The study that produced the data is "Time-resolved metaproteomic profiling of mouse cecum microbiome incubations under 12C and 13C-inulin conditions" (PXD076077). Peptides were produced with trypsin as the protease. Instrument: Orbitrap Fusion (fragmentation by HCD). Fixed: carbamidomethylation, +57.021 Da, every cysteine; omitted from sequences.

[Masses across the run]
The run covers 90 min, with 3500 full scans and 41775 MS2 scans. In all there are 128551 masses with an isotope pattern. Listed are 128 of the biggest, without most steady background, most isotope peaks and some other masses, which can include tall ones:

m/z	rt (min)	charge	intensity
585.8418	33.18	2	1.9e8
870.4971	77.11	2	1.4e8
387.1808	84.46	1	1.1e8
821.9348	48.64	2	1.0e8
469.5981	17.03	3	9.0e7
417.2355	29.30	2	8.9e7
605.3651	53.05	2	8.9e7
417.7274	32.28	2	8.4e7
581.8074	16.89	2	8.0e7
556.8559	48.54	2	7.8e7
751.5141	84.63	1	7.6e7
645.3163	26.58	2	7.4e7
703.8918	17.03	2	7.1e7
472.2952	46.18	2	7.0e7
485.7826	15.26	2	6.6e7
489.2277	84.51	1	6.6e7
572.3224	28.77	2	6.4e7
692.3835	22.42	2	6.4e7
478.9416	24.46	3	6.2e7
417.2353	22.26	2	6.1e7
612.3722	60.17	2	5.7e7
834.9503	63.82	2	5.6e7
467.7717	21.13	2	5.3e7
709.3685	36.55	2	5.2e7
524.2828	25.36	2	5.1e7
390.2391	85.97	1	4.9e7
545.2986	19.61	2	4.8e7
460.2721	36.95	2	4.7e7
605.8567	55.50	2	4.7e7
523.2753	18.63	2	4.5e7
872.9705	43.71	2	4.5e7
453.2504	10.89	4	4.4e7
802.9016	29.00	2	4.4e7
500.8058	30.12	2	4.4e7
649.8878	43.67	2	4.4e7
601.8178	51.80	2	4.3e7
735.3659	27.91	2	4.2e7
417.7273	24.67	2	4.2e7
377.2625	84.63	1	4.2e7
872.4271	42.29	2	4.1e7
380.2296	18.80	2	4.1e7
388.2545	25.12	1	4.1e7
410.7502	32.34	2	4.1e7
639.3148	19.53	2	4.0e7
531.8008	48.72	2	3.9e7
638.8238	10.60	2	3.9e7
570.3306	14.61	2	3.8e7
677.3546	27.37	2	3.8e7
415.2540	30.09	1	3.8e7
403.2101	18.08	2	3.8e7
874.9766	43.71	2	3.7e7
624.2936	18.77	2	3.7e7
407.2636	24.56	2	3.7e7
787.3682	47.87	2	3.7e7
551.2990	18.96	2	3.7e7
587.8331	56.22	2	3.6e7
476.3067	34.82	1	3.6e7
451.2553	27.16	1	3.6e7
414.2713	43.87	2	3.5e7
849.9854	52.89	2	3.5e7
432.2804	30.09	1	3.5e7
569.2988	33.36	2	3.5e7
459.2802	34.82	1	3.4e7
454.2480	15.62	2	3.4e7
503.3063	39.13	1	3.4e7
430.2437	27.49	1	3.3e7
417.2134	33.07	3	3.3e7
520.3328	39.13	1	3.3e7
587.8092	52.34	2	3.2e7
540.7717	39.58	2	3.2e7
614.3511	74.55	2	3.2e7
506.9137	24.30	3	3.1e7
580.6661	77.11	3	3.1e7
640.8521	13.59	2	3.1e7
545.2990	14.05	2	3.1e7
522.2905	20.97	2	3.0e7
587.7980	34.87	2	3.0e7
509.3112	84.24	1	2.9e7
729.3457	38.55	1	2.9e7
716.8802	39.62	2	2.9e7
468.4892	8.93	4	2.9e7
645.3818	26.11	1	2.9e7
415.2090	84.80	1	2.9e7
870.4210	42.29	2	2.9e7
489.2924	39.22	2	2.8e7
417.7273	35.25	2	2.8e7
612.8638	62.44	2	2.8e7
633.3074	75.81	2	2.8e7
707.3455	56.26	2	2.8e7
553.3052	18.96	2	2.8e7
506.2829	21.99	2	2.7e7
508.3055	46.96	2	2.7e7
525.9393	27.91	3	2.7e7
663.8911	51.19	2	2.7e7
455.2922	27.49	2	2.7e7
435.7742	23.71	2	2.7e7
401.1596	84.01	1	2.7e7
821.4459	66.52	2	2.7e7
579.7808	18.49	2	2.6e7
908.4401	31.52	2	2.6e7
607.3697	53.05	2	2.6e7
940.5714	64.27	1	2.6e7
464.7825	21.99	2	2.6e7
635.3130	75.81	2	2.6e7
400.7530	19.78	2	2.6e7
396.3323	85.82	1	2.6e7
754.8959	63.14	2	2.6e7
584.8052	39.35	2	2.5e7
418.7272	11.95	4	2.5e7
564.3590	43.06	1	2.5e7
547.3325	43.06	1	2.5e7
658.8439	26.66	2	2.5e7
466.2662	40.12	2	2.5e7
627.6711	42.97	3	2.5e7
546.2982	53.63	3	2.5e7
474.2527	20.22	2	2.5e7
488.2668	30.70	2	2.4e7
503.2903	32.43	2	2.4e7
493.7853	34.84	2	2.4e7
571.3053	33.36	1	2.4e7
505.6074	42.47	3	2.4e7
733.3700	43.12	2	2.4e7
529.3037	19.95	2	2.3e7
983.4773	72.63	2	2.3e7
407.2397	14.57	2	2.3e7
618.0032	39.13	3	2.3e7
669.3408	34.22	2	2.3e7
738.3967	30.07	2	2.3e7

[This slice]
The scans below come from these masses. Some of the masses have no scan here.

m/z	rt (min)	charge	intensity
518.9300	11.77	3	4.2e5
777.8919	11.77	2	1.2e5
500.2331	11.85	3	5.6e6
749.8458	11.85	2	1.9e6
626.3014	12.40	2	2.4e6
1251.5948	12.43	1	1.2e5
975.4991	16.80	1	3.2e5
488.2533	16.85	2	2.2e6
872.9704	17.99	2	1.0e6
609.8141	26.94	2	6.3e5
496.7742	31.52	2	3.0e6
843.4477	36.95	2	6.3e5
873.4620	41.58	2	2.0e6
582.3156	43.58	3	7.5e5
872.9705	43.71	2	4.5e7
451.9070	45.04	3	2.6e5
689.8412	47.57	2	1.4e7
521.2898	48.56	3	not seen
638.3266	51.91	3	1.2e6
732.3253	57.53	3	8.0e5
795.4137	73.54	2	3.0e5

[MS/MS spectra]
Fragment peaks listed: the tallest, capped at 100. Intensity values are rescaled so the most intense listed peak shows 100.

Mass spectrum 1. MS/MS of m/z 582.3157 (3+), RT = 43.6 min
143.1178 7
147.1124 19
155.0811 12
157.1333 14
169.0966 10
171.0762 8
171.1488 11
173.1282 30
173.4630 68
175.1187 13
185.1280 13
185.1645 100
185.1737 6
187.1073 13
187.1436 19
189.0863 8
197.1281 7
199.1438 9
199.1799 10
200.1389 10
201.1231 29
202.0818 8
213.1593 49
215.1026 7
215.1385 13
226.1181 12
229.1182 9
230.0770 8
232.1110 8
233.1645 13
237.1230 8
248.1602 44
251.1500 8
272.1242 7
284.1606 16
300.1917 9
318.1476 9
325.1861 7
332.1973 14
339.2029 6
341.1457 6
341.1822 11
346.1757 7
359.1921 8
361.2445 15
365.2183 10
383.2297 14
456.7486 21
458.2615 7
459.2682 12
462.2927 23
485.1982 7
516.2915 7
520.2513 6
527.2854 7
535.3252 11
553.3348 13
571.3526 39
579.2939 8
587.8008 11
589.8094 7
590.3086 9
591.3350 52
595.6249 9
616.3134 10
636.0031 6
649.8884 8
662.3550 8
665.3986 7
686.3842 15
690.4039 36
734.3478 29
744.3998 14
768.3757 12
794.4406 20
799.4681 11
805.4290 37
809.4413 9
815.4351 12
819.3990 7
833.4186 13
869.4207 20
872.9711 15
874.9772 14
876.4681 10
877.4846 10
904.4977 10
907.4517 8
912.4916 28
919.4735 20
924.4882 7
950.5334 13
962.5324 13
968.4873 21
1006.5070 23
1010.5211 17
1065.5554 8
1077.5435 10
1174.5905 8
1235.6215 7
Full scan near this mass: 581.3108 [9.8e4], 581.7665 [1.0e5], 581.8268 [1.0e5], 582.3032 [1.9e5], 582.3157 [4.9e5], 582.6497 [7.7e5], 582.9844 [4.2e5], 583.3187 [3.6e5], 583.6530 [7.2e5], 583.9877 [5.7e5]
First choice: IVSTLGPASNDVETITK (0.99)
Ion assignments: 147.1124 [y1] | 248.1602 [y2] | 361.2445 [y3] | 462.2927 [y4] | 591.3350 [y5] | 690.4039 [y6] | 805.4290 [y7] | 919.4735 [y8] | 1006.5070 [y9] | 1077.5435 [y10] | 1174.5905 [y11] | 587.8008 [y11++] | 616.3134 [y12++] | 213.1593 [b2] | 300.1917 [b3] | 579.2939 [y11-NH3++] | 383.2297 [b4-H2O] | 553.3348 [b6-H2O] | 185.1645 [a2] | 872.9711 [precursor++] | 226.1181 [internal GPA] | 339.2029 [internal LGPA] | 359.1921 [internal STLG] | 485.1982 [internal PASND]

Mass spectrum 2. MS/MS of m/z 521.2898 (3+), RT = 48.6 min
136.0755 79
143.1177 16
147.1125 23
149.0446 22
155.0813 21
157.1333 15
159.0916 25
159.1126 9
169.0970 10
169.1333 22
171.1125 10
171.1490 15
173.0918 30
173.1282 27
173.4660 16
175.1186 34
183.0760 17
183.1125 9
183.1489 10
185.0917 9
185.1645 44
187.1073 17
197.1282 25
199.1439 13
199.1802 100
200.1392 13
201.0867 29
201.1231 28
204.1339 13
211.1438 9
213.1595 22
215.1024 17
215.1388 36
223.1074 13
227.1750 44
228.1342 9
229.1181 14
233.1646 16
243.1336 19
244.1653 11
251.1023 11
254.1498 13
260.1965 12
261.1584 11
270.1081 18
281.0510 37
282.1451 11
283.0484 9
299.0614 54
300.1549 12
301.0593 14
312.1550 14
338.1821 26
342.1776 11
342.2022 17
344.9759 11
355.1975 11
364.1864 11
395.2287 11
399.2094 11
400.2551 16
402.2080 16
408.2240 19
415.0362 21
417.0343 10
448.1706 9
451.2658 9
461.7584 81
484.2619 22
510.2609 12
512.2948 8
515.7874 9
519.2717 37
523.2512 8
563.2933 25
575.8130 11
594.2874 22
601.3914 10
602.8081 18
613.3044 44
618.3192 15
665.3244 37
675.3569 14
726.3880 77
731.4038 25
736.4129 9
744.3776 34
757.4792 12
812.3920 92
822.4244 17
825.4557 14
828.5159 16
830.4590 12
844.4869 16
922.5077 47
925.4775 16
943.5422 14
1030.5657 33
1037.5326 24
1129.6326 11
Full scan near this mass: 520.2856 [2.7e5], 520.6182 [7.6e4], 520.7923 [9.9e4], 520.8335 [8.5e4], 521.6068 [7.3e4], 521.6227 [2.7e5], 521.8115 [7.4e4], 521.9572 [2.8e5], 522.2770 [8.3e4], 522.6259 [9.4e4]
First choice: unassigned

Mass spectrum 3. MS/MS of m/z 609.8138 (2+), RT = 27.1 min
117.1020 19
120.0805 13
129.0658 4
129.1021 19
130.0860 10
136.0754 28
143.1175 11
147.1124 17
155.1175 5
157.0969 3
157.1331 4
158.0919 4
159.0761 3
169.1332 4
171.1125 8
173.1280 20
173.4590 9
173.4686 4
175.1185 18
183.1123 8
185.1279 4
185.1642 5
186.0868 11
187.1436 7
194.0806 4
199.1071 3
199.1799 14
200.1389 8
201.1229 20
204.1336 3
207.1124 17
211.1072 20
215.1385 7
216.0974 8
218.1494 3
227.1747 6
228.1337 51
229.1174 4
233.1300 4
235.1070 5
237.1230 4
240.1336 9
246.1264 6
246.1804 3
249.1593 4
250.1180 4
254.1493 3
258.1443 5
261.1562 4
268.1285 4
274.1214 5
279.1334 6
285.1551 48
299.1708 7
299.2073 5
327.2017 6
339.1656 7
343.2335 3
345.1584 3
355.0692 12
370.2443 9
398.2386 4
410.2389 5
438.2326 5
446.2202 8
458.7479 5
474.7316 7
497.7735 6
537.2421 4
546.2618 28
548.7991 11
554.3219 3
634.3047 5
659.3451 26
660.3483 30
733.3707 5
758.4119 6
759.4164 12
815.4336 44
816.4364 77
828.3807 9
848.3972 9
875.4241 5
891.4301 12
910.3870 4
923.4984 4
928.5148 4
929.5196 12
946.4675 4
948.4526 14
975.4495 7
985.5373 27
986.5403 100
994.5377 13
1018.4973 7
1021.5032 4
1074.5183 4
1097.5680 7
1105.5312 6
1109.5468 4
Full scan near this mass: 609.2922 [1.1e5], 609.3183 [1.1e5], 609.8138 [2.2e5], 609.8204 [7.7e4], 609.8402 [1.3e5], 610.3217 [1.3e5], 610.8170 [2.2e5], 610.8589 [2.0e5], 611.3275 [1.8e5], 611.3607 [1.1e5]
First choice: LSGLDVTEGEAK (0.60) or ISGLDVTEGEAK (0.30)
Mass alone cannot separate the I and L versions.
Ion assignments (first sequence): 147.1124 [y1] | 218.1494 [y2] | 634.3047 [y6] | 733.3707 [y7] | 848.3972 [y8] | 1018.4973 [y10] | 1105.5312 [y11] | 201.1229 [b2] | 258.1443 [b3] | 129.1021 [y1-H2O] | 130.0860 [y1-NH3] | 200.1389 [y2-H2O] | 183.1123 [b2-H2O] | 240.1336 [b3-H2O] | 173.1280 [a2]
Probably mixed in: VGIGPGSICTTR, 2+, precursor 609.32. Ions: 157.0969 [b2] | 175.1185 [y1] | 327.2017 [b4] | 537.2421 [y4] | 891.4301 [y8] | 948.4526 [y9]

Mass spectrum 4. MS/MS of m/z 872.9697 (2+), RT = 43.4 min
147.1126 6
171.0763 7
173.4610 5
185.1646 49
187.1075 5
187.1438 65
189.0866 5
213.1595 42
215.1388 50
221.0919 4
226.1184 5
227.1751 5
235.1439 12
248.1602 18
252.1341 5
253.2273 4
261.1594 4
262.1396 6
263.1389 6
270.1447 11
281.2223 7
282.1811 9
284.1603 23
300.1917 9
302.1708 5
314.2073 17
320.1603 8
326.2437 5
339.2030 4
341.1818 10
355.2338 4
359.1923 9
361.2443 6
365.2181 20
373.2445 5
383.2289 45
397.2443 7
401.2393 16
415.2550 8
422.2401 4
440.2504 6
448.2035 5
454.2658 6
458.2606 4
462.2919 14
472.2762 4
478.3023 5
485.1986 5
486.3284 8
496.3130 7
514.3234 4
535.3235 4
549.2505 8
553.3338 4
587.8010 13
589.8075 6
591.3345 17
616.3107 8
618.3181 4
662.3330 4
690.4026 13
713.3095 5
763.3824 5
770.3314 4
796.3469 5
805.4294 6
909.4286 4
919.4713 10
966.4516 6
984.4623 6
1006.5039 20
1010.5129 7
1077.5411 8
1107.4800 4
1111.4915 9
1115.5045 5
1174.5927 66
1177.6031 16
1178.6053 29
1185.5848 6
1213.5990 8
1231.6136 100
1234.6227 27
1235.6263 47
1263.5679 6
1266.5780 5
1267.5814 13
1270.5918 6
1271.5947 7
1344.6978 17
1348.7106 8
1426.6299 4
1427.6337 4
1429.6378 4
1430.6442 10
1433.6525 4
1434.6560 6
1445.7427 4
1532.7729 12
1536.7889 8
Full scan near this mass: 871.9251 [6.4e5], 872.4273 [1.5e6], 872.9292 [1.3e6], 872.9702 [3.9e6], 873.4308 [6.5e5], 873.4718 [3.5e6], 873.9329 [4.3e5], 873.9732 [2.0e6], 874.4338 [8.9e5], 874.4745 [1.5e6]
The same neutral mass as scan 1, at another charge and at about the same time. Recurring here: scan 1's y6, y7, y8, y9, y10, y11, y11++ and y12++.
First choice: IVSTLGPASNDVETITK (0.99)
Ion assignments: 147.1126 [y1] | 248.1602 [y2] | 361.2443 [y3] | 462.2919 [y4] | 591.3345 [y5] | 690.4026 [y6] | 805.4294 [y7] | 919.4713 [y8] | 1006.5039 [y9] | 1077.5411 [y10] | 1174.5927 [y11] | 587.8010 [y11++] | 1231.6136 [y12] | 616.3107 [y12++] | 1344.6978 [y13] | 1445.7427 [y14] | 1532.7729 [y15] | 213.1595 [b2] | 300.1917 [b3] | 401.2393 [b4] | 514.3234 [b5] | 1213.5990 [y12-H2O] | 282.1811 [b3-H2O] | 383.2289 [b4-H2O] | 496.3130 [b5-H2O] | 553.3338 [b6-H2O] | 185.1646 [a2] | 373.2445 [a4] | 486.3284 [a5] | 171.0763 [internal ST-H2O] | 187.1075 [internal VS] | 187.1438 [internal TL-CO] | 189.0866 [internal ST] | 215.1388 [internal TL] | 226.1184 [internal GPA] | 284.1603 [internal STL-H2O] | 302.1708 [internal STL] | 339.2030 [internal LGPA] | 359.1923 [internal STLG] | 485.1986 [internal PASND]

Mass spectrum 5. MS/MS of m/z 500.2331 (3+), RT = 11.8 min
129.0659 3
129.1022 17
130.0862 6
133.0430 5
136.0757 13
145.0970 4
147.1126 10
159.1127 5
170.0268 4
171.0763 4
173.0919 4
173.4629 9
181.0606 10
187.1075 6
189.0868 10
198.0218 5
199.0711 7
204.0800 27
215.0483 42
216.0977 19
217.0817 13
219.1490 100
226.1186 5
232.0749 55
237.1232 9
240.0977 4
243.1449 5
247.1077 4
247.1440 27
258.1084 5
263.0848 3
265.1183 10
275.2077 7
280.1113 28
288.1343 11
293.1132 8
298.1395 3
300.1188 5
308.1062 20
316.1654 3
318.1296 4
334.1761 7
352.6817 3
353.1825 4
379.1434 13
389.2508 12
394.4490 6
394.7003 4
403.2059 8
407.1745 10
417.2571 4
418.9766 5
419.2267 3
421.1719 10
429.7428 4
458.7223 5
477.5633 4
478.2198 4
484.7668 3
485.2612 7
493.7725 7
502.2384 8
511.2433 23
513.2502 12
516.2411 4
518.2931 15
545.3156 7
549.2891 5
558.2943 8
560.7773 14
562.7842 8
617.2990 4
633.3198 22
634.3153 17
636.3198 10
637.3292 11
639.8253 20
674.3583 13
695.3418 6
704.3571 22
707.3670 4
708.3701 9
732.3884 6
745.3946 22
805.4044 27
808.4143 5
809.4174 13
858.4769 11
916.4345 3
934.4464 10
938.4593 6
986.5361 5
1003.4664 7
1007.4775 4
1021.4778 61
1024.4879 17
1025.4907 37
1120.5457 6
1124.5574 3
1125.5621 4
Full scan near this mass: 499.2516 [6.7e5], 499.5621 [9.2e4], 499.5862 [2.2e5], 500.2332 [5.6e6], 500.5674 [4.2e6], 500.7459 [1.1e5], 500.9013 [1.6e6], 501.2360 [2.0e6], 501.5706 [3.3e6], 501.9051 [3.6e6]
First choice: ACFVSETADENKK (0.99)
Ion assignments: 147.1126 [y1] | 275.2077 [y2] | 389.2508 [y3] | 518.2931 [y4] | 633.3198 [y5] | 704.3571 [y6] | 352.6817 [y6++] | 805.4044 [y7] | 403.2059 [y7++] | 934.4464 [y8] | 1021.4778 [y9] | 511.2433 [y9++] | 1120.5457 [y10] | 560.7773 [y10++] | 634.3153 [y11++] | 232.0749 [b2] | 379.1434 [b3] | 129.1022 [y1-H2O] | 130.0862 [y1-NH3] | 916.4345 [y8-H2O] | 458.7223 [y8-H2O++] | 1003.4664 [y9-H2O] | 502.2384 [y9-H2O++] | 204.0800 [a2] | 300.1188 [internal SET-H2O] | 316.1654 [internal FVS-H2O] | 318.1296 [internal SET] | 334.1761 [internal FVS] | 407.1745 [internal CFV] | 133.0430 [Imm-C(cam)]

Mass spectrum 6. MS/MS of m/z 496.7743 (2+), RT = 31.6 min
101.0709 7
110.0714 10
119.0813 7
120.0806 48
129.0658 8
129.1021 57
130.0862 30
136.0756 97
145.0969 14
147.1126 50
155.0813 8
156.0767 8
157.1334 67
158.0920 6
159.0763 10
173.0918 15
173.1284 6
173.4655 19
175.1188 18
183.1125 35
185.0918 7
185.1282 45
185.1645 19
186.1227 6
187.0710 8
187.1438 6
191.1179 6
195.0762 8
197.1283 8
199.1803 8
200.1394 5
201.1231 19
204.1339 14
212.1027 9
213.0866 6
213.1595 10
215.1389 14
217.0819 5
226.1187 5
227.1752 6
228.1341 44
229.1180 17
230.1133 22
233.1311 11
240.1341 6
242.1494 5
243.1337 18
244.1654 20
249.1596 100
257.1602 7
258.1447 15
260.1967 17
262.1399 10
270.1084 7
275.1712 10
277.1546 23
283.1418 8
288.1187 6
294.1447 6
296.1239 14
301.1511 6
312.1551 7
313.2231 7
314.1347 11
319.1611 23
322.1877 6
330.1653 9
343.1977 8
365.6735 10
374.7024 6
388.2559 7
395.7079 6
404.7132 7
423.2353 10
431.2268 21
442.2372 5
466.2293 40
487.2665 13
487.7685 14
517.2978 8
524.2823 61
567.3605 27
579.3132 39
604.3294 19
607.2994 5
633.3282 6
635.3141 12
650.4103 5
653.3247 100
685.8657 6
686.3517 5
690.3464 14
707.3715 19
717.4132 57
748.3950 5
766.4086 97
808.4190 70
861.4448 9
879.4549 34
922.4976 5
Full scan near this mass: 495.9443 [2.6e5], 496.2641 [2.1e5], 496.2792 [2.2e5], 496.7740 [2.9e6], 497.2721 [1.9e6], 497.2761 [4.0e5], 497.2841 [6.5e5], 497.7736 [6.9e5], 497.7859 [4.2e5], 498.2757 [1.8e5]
First choice: LATQLFGDK (0.99)
Ion assignments: 147.1126 [y1] | 262.1399 [y2] | 319.1611 [y3] | 466.2293 [y4] | 579.3132 [y5] | 707.3715 [y6] | 808.4190 [y7] | 404.7132 [y7++] | 879.4549 [y8] | 185.1282 [b2] | 129.1021 [y1-H2O] | 130.0862 [y1-NH3] | 301.1511 [y3-H2O] | 690.3464 [y6-NH3] | 395.7079 [y7-H2O++] | 861.4448 [y8-H2O] | 431.2268 [y8-H2O++] | 157.1334 [a2] | 487.7685 [precursor-H2O++] | 343.1977 [internal TQL] | 101.0709 [Imm-Q] | 120.0806 [Imm-F]
Probably mixed in: AGVLETTFR, 2+, precursor 497.27. Ions: 129.0658 [b2] | 175.1188 [y1] | 228.1341 [b3] | 322.1877 [y2] | 423.2353 [y3] | 524.2823 [y4] | 653.3247 [y5] | 766.4086 [y6] | 922.4976 [y8]

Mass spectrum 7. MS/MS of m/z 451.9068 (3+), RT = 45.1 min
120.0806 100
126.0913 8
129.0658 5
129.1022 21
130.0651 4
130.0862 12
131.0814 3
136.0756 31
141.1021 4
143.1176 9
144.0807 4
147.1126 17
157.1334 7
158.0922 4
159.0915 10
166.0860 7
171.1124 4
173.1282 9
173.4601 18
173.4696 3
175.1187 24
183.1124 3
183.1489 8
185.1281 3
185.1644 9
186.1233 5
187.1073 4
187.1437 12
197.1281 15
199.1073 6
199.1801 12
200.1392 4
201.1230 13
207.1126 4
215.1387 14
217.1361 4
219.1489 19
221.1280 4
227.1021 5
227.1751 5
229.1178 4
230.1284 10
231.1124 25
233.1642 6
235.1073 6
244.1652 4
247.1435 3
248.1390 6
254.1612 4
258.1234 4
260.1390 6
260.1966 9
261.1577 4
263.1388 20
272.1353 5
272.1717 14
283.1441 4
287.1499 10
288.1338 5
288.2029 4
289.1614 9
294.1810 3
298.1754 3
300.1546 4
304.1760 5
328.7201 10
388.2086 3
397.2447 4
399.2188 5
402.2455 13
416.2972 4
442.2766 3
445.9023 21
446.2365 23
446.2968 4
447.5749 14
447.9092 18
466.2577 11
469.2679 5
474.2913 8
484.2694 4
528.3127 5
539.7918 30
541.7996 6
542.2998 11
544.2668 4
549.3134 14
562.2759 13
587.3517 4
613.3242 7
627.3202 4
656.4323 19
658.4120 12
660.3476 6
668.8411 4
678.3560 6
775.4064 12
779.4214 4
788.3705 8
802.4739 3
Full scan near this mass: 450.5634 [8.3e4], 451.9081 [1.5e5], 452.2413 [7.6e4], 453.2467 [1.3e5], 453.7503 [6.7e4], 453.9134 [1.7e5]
First choice: QFFRPEFLNR (0.99)
Ion assignments: 175.1187 [y1] | 289.1614 [y2] | 402.2455 [y3] | 549.3134 [y4] | 678.3560 [y5] | 775.4064 [y6] | 388.2086 [y6++] | 466.2577 [y7++] | 539.7918 [y8++] | 613.3242 [y9++] | 158.0922 [y1-NH3] | 272.1353 [y2-NH3] | 660.3476 [y5-H2O] | 258.1234 [b2-H2O] | 562.2759 [b4-NH3] | 788.3705 [b6-NH3] | 248.1390 [a2] | 445.9023 [precursor-H2O+++] | 120.0806 [Imm-F] | 446.2365 [precursor-H2O+++ isotope]

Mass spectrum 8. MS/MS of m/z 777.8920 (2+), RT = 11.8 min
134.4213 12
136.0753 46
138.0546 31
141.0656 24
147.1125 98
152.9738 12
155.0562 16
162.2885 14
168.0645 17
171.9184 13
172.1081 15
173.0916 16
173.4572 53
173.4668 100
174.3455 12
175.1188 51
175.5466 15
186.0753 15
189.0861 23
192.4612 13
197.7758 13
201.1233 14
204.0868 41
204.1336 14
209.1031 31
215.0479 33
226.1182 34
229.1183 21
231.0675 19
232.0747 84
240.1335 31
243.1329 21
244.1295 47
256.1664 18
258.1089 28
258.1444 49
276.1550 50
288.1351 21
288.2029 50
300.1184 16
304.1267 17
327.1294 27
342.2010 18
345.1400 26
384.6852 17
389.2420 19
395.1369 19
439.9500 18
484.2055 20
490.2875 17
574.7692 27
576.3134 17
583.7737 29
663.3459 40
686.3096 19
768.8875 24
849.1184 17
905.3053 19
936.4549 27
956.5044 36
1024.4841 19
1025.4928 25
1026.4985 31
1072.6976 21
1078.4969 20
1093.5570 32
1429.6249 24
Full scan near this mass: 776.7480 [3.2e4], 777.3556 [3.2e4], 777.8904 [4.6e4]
First choice: STSSVHSHLETLEK (0.99)
Ion assignments: 147.1125 [y1] | 276.1550 [y2] | 389.2420 [y3] | 490.2875 [y4] | 956.5044 [y8] | 1093.5570 [y9] | 189.0861 [b2] | 686.3096 [b7] | 936.4549 [b9] | 583.7737 [b11++] | 258.1444 [y2-H2O] | 258.1089 [b3-H2O] | 345.1400 [b4-H2O] | 574.7692 [b11-H2O++] | 768.8875 [precursor-H2O++]

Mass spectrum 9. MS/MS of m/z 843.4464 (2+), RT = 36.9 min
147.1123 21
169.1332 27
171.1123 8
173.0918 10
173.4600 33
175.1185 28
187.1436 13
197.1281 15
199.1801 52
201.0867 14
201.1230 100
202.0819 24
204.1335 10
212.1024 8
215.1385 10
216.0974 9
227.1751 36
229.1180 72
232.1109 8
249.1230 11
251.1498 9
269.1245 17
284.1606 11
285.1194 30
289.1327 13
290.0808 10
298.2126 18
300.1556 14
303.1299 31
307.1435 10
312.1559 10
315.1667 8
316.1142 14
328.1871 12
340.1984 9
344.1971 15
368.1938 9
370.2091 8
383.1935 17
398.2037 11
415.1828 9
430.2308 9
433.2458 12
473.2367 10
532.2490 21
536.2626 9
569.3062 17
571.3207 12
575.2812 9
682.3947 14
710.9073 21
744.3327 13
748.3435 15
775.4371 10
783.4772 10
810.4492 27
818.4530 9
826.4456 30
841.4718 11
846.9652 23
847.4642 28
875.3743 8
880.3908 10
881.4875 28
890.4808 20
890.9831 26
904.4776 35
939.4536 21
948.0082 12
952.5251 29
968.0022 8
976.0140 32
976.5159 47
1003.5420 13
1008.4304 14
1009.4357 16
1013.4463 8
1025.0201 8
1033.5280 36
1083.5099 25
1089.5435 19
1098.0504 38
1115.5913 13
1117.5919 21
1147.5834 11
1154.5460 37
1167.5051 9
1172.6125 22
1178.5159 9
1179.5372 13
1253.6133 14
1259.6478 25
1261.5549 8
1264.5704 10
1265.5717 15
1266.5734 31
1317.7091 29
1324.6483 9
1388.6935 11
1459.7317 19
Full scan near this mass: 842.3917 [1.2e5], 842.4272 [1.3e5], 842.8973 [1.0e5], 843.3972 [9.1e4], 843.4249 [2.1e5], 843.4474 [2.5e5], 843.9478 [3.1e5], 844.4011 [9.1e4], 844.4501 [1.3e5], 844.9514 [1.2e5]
First choice: IIAESGYAAGAIHDGLK (0.99)
Ion assignments: 147.1123 [y1] | 569.3062 [y5] | 682.3947 [y6] | 810.4492 [y8] | 881.4875 [y9] | 952.5251 [y10] | 1115.5913 [y11] | 1172.6125 [y12] | 1259.6478 [y13] | 1388.6935 [y14] | 1459.7317 [y15] | 227.1751 [b2] | 298.2126 [b3] | 1117.5919 [b12] | 199.1801 [a2]

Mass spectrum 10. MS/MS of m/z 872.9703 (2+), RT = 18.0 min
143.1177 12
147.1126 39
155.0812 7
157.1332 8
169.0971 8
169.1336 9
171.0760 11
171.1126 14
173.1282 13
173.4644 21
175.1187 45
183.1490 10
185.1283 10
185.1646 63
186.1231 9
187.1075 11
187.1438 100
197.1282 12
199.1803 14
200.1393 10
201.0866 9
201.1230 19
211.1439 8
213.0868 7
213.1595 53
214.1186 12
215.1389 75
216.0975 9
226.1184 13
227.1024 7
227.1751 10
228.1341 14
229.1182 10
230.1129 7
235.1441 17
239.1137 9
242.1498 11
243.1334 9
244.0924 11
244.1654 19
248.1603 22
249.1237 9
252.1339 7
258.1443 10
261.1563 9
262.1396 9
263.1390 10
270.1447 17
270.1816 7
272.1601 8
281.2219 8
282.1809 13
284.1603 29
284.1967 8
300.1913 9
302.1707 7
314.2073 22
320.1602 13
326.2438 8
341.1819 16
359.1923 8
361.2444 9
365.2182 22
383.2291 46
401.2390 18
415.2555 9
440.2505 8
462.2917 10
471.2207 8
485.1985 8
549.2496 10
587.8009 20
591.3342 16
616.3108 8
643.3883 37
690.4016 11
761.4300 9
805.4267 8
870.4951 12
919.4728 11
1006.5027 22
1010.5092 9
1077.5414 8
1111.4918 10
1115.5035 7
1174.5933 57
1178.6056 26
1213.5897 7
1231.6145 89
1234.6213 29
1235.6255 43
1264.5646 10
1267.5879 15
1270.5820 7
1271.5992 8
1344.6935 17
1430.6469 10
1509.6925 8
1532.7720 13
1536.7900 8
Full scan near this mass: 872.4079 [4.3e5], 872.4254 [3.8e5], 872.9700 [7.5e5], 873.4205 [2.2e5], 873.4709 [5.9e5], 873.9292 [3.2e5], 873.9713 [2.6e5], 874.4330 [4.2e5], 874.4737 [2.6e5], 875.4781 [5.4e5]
Same neutral mass as scan 1, in a different charge state, but 26 min earlier. Recurring here: that scan's y6, y7, y8, y9, y10, y11, y11++ and y12++.
First choice: IVSTLGPASNDVETITK (0.99)
Ion assignments: 147.1126 [y1] | 248.1603 [y2] | 361.2444 [y3] | 462.2917 [y4] | 591.3342 [y5] | 690.4016 [y6] | 805.4267 [y7] | 919.4728 [y8] | 1006.5027 [y9] | 1077.5414 [y10] | 1174.5933 [y11] | 587.8009 [y11++] | 1231.6145 [y12] | 616.3108 [y12++] | 1344.6935 [y13] | 1532.7720 [y15] | 213.1595 [b2] | 300.1913 [b3] | 401.2390 [b4] | 282.1809 [b3-H2O] | 383.2291 [b4-H2O] | 185.1646 [a2] | 226.1184 [internal GPA] | 272.1601 [internal TLG] | 284.1603 [internal STL-H2O] | 302.1707 [internal STL] | 359.1923 [internal STLG] | 485.1985 [internal PASND]

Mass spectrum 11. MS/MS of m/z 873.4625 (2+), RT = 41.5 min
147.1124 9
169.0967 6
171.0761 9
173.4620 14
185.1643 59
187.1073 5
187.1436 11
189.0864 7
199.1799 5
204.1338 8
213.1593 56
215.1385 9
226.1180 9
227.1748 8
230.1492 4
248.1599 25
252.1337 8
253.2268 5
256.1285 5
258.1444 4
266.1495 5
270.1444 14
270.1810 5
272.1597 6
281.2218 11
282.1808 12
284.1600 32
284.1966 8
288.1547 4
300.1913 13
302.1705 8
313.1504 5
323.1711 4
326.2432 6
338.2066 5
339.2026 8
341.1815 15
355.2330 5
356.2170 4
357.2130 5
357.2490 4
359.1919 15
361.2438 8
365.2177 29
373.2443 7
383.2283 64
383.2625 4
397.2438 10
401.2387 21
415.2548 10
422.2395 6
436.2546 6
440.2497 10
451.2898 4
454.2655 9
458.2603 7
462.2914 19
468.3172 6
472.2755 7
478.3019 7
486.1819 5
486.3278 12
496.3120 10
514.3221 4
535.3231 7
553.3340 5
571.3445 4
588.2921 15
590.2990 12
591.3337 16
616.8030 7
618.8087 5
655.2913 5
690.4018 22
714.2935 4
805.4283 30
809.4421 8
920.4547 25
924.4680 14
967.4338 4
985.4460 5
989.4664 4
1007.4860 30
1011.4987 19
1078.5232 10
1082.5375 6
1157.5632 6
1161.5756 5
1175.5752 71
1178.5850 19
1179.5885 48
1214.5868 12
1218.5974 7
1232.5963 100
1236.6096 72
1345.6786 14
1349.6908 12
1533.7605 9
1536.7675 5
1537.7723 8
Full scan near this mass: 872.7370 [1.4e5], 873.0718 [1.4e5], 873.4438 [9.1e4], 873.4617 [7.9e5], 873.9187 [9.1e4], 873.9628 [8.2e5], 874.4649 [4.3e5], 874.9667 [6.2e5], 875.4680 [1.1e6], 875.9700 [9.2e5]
Relative to scan 10, the neutral mass is about 0.98 Da heavier. The peaks in common include scan 10's b4, y1, y2, y3, y4, y5, y6 and y7. Shifted by that mass, divided by the ion's charge: scan 10's y8 to 920.4547, y9 to 1007.4860, y10 to 1078.5232, y11 to 1175.5752, y11++ to 588.2921.
First choice: IVSTLGPASN[Deamidated]DVETITK (0.99)
Ion assignments: 147.1124 [y1] | 248.1599 [y2] | 361.2438 [y3] | 462.2914 [y4] | 591.3337 [y5] | 690.4018 [y6] | 805.4283 [y7] | 920.4547 [y8] | 1007.4860 [y9] | 1078.5232 [y10] | 1175.5752 [y11] | 588.2921 [y11++] | 1232.5963 [y12] | 616.8030 [y12++] | 1345.6786 [y13] | 1533.7605 [y15] | 213.1593 [b2] | 300.1913 [b3] | 401.2387 [b4] | 514.3221 [b5] | 571.3445 [b6] | 230.1492 [y2-H2O] | 1157.5632 [y11-H2O] | 1214.5868 [y12-H2O] | 282.1808 [b3-H2O] | 383.2283 [b4-H2O] | 496.3120 [b5-H2O] | 553.3340 [b6-H2O] | 924.4680 [b10-NH3] | 185.1643 [a2] | 373.2443 [a4] | 486.3278 [a5] | 169.0967 [internal PA] | 171.0761 [internal ST-H2O] | 187.1073 [internal VS] | 187.1436 [internal TL-CO] | 189.0864 [internal ST] | 215.1385 [internal TL] | 226.1180 [internal GPA] | 256.1285 [internal PAS] | 270.1444 [internal VST-H2O] | 272.1597 [internal TLG] | 284.1600 [internal STL-H2O] | 288.1547 [internal VST] | 302.1705 [internal STL] | 313.1504 [internal GPAS] | 339.2026 [internal LGPA] | 359.1919 [internal STLG] | 486.1819 [internal PASN[Deamidated]D]

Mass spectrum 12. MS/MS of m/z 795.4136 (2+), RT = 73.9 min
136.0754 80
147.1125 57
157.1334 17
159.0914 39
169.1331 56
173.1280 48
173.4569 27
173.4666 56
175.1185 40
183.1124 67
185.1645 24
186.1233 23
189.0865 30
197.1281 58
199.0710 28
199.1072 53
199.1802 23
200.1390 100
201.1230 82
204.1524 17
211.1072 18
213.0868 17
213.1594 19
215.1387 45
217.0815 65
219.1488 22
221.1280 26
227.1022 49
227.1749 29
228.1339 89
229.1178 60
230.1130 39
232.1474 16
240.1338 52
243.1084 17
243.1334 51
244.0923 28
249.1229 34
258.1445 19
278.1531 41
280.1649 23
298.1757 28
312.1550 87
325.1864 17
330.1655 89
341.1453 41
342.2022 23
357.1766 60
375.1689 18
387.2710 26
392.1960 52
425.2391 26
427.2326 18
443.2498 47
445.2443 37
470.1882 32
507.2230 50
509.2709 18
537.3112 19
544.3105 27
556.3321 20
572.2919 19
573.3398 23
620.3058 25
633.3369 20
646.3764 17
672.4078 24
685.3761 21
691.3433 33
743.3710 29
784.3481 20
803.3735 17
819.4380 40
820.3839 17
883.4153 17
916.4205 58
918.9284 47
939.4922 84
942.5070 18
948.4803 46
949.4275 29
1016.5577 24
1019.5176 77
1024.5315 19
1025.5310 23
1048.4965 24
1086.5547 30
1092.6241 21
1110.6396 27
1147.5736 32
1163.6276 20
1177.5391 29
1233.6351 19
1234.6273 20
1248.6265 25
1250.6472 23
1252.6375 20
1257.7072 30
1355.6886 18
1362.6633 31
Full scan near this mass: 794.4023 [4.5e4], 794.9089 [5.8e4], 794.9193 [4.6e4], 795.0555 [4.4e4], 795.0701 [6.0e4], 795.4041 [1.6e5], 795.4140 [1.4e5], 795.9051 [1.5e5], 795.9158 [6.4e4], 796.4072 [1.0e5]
First choice: IDLTQAESVMDIVR (0.99)
Ion assignments: 175.1185 [y1] | 387.2710 [y3] | 633.3369 [y5] | 819.4380 [y7] | 948.4803 [y8] | 1019.5176 [y9] | 1147.5736 [y10] | 1248.6265 [y11] | 229.1178 [b2] | 342.2022 [b3] | 443.2498 [b4] | 211.1072 [b2-H2O] | 425.2391 [b4-H2O] | 201.1230 [a2]

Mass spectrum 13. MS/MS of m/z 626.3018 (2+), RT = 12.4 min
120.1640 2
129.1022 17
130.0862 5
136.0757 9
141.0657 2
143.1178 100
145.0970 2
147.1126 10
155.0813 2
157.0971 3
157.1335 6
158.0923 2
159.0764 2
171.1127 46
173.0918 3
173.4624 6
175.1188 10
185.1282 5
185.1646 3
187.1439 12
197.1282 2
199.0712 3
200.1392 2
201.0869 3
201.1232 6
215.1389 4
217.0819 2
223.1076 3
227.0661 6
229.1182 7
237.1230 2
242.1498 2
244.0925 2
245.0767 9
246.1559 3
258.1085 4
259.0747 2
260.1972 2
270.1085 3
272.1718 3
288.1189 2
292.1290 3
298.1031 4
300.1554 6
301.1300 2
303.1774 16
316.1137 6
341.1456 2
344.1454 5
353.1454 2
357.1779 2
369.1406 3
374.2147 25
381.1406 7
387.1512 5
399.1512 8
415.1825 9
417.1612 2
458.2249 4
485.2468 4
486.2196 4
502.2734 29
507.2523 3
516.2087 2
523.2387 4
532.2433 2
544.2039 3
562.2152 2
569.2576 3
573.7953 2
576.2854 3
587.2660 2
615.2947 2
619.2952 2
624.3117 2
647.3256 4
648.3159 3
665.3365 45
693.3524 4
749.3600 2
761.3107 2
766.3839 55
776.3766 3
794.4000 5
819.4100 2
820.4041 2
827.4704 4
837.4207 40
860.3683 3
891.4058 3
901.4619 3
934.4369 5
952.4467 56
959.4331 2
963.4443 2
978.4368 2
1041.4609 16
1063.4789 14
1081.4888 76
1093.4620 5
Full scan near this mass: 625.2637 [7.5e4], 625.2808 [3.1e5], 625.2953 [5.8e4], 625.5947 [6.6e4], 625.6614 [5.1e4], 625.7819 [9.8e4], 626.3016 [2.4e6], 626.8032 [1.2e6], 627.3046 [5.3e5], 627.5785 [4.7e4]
First choice: AVEDATYQAGAR (0.99)
Ion assignments: 175.1188 [y1] | 246.1559 [y2] | 303.1774 [y3] | 374.2147 [y4] | 502.2734 [y5] | 665.3365 [y6] | 766.3839 [y7] | 837.4207 [y8] | 952.4467 [y9] | 1081.4888 [y10] | 171.1127 [b2] | 300.1554 [b3] | 415.1825 [b4] | 486.2196 [b5] | 587.2660 [b6] | 158.0923 [y1-NH3] | 485.2468 [y5-NH3] | 648.3159 [y6-NH3] | 749.3600 [y7-NH3] | 819.4100 [y8-H2O] | 934.4369 [y9-H2O] | 1063.4789 [y10-H2O] | 532.2433 [y10-H2O++] | 569.2576 [b6-H2O] | 143.1178 [a2] | 458.2249 [a5] | 145.0970 [internal AT-CO] | 155.0813 [internal AT-H2O] | 173.0918 [internal AT] | 201.1232 [internal VE-CO] | 217.0819 [internal ED-CO] | 227.0661 [internal ED-H2O] | 229.1182 [internal VE] | 245.0767 [internal ED] | 270.1085 [internal DAT-H2O] | 288.1189 [internal DAT] | 292.1290 [internal YQ] | 298.1031 [internal EDA-H2O] | 316.1137 [internal EDA] | 344.1454 [internal VED] | 417.1612 [internal EDAT] | 136.0757 [Imm-Y]

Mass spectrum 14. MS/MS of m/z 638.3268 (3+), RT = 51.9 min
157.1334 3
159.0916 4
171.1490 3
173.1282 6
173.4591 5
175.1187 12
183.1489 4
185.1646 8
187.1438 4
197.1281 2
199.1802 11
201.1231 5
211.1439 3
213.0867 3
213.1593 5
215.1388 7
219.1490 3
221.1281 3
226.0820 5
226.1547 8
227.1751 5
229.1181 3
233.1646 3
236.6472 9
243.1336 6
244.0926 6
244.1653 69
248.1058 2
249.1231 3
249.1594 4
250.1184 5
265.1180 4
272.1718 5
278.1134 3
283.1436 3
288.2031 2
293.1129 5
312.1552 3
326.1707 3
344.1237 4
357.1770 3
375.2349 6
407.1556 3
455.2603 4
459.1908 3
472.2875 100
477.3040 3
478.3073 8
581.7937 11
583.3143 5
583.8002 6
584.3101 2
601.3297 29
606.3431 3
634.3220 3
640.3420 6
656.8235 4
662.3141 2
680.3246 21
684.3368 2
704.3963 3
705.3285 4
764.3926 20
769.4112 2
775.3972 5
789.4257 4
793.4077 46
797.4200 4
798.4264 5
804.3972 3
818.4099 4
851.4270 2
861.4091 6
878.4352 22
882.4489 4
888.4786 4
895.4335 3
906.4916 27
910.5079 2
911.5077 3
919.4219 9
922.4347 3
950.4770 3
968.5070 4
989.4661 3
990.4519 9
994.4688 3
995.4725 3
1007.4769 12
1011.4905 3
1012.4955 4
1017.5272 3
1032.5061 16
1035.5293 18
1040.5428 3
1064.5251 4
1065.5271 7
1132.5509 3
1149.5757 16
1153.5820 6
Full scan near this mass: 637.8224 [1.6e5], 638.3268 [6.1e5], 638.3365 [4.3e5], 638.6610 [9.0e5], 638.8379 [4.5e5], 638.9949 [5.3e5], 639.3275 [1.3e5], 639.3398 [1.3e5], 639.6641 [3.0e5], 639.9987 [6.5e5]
First choice: KGYTTELLENYEPSLR (0.99)
Ion assignments: 175.1187 [y1] | 288.2031 [y2] | 375.2349 [y3] | 472.2875 [y4] | 236.6472 [y4++] | 601.3297 [y5] | 764.3926 [y6] | 878.4352 [y7] | 1007.4769 [y8] | 680.3246 [b6] | 793.4077 [b7] | 906.4916 [b8] | 1035.5293 [b9] | 1149.5757 [b10] | 656.8235 [b11++] | 455.2603 [y4-NH3] | 583.3143 [y5-H2O] | 861.4091 [y7-NH3] | 989.4661 [y8-H2O] | 990.4519 [y8-NH3] | 662.3141 [b6-H2O] | 775.3972 [b7-H2O] | 888.4786 [b8-H2O] | 1017.5272 [b9-H2O] | 1132.5509 [b10-NH3] | 173.1282 [internal SL-CO] | 199.1802 [internal LL-CO] | 201.1231 [internal SL] | 215.1388 [internal EL-CO] | 226.0820 [internal EN-H2O] | 227.1751 [internal LL] | 243.1336 [internal EL] | 244.0926 [internal EN] | 250.1184 [internal NY-CO] | 265.1180 [internal YT] | 278.1134 [internal NY] | 293.1129 [internal YE] | 357.1770 [internal LEN] | 407.1556 [internal ENY]
Probably mixed in: IPDVM[Oxidation]FVVDPK, 2+, precursor 638.34. Ions: 211.1439 [b2] | 244.1653 [y2] | 326.1707 [b3] | 704.3963 [y6] | 818.4099 [b7] | 851.4270 [y7] | 1032.5061 [b9] | 1065.5271 [y9]

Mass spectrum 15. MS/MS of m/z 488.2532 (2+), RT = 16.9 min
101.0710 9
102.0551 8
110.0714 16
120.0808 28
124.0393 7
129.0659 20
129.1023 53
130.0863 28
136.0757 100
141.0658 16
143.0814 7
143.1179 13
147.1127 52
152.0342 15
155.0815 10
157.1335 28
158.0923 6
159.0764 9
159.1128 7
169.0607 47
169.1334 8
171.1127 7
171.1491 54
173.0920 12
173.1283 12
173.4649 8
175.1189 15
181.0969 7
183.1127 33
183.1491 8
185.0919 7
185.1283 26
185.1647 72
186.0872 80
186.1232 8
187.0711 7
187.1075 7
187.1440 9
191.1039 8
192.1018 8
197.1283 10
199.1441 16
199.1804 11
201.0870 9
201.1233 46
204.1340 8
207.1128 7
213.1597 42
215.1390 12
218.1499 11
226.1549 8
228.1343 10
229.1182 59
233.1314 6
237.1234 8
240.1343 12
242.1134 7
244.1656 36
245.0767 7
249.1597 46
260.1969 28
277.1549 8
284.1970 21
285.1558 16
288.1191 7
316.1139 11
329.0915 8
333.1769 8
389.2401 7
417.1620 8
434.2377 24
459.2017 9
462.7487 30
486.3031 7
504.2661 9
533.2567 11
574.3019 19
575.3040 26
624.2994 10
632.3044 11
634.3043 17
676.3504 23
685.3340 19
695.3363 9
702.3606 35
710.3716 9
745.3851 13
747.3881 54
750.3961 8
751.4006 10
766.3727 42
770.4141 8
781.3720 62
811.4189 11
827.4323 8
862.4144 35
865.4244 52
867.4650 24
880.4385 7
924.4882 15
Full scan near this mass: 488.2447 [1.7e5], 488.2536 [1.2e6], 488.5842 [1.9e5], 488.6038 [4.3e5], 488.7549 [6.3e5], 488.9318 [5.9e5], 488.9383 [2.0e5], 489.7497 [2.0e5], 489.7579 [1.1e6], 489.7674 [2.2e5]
First choice: LDATADEIK (0.99)
Ion assignments: 147.1127 [y1] | 260.1969 [y2] | 389.2401 [y3] | 504.2661 [y4] | 575.3040 [y5] | 676.3504 [y6] | 747.3881 [y7] | 862.4144 [y8] | 229.1182 [b2] | 129.1023 [y1-H2O] | 130.0863 [y1-NH3] | 201.1233 [a2] | 102.0551 [Imm-E]

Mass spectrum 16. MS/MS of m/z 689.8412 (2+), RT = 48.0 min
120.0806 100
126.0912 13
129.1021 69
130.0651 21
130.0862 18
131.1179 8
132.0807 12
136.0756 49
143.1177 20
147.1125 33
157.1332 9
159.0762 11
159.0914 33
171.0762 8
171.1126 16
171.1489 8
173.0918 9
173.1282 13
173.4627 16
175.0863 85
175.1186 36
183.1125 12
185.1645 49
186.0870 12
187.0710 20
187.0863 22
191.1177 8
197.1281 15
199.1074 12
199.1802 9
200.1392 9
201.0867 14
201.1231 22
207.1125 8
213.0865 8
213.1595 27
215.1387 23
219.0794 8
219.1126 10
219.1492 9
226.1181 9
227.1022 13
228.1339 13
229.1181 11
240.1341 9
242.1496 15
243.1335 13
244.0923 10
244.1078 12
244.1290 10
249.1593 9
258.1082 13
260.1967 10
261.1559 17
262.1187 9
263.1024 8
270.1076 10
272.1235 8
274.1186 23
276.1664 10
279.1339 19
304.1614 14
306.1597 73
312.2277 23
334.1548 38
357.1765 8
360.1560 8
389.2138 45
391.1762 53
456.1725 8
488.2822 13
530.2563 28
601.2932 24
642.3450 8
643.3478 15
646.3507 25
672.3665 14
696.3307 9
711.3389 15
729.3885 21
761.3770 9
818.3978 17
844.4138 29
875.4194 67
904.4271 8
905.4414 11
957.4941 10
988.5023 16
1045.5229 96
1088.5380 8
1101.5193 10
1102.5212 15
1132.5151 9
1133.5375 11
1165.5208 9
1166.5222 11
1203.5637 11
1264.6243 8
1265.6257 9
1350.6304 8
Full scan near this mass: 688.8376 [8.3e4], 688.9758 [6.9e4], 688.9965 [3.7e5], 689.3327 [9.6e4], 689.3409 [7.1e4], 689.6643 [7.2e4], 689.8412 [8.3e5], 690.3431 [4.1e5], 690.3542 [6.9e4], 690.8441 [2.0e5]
First choice: FWGLGGDGTVGANK (0.99)
Ion assignments: 147.1125 [y1] | 261.1559 [y2] | 389.2138 [y4] | 488.2822 [y5] | 646.3507 [y7] | 761.3770 [y8] | 818.3978 [y9] | 875.4194 [y10] | 988.5023 [y11] | 1045.5229 [y12] | 334.1548 [b2] | 391.1762 [b3] | 129.1021 [y1-H2O] | 130.0862 [y1-NH3] | 244.1290 [y2-NH3] | 306.1597 [a2] | 228.1339 [internal GLG] | 120.0806 [Imm-F] | 159.0914 [Imm-W]

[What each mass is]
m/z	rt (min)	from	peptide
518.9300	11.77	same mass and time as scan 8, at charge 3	STSSVHSHLETLEK
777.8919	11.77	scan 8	STSSVHSHLETLEK
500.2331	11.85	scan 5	ACFVSETADENKK
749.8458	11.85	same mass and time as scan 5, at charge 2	ACFVSETADENKK
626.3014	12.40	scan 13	AVEDATYQAGAR
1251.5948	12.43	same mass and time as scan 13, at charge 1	AVEDATYQAGAR
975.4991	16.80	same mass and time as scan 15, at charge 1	LDATADEIK
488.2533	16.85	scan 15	LDATADEIK
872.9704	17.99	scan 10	IVSTLGPASNDVETITK
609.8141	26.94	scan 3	LSGLDVTEGEAK (I or L uncertain)
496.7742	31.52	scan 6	LATQLFGDK
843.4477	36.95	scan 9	IIAESGYAAGAIHDGLK
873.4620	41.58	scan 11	IVSTLGPASN[Deamidated]DVETITK
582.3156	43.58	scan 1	IVSTLGPASNDVETITK
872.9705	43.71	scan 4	IVSTLGPASNDVETITK
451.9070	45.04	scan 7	QFFRPEFLNR
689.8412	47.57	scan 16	FWGLGGDGTVGANK
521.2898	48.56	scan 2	unassigned
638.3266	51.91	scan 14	KGYTTELLENYEPSLR
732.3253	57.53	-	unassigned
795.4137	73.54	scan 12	IDLTQAESVMDIVR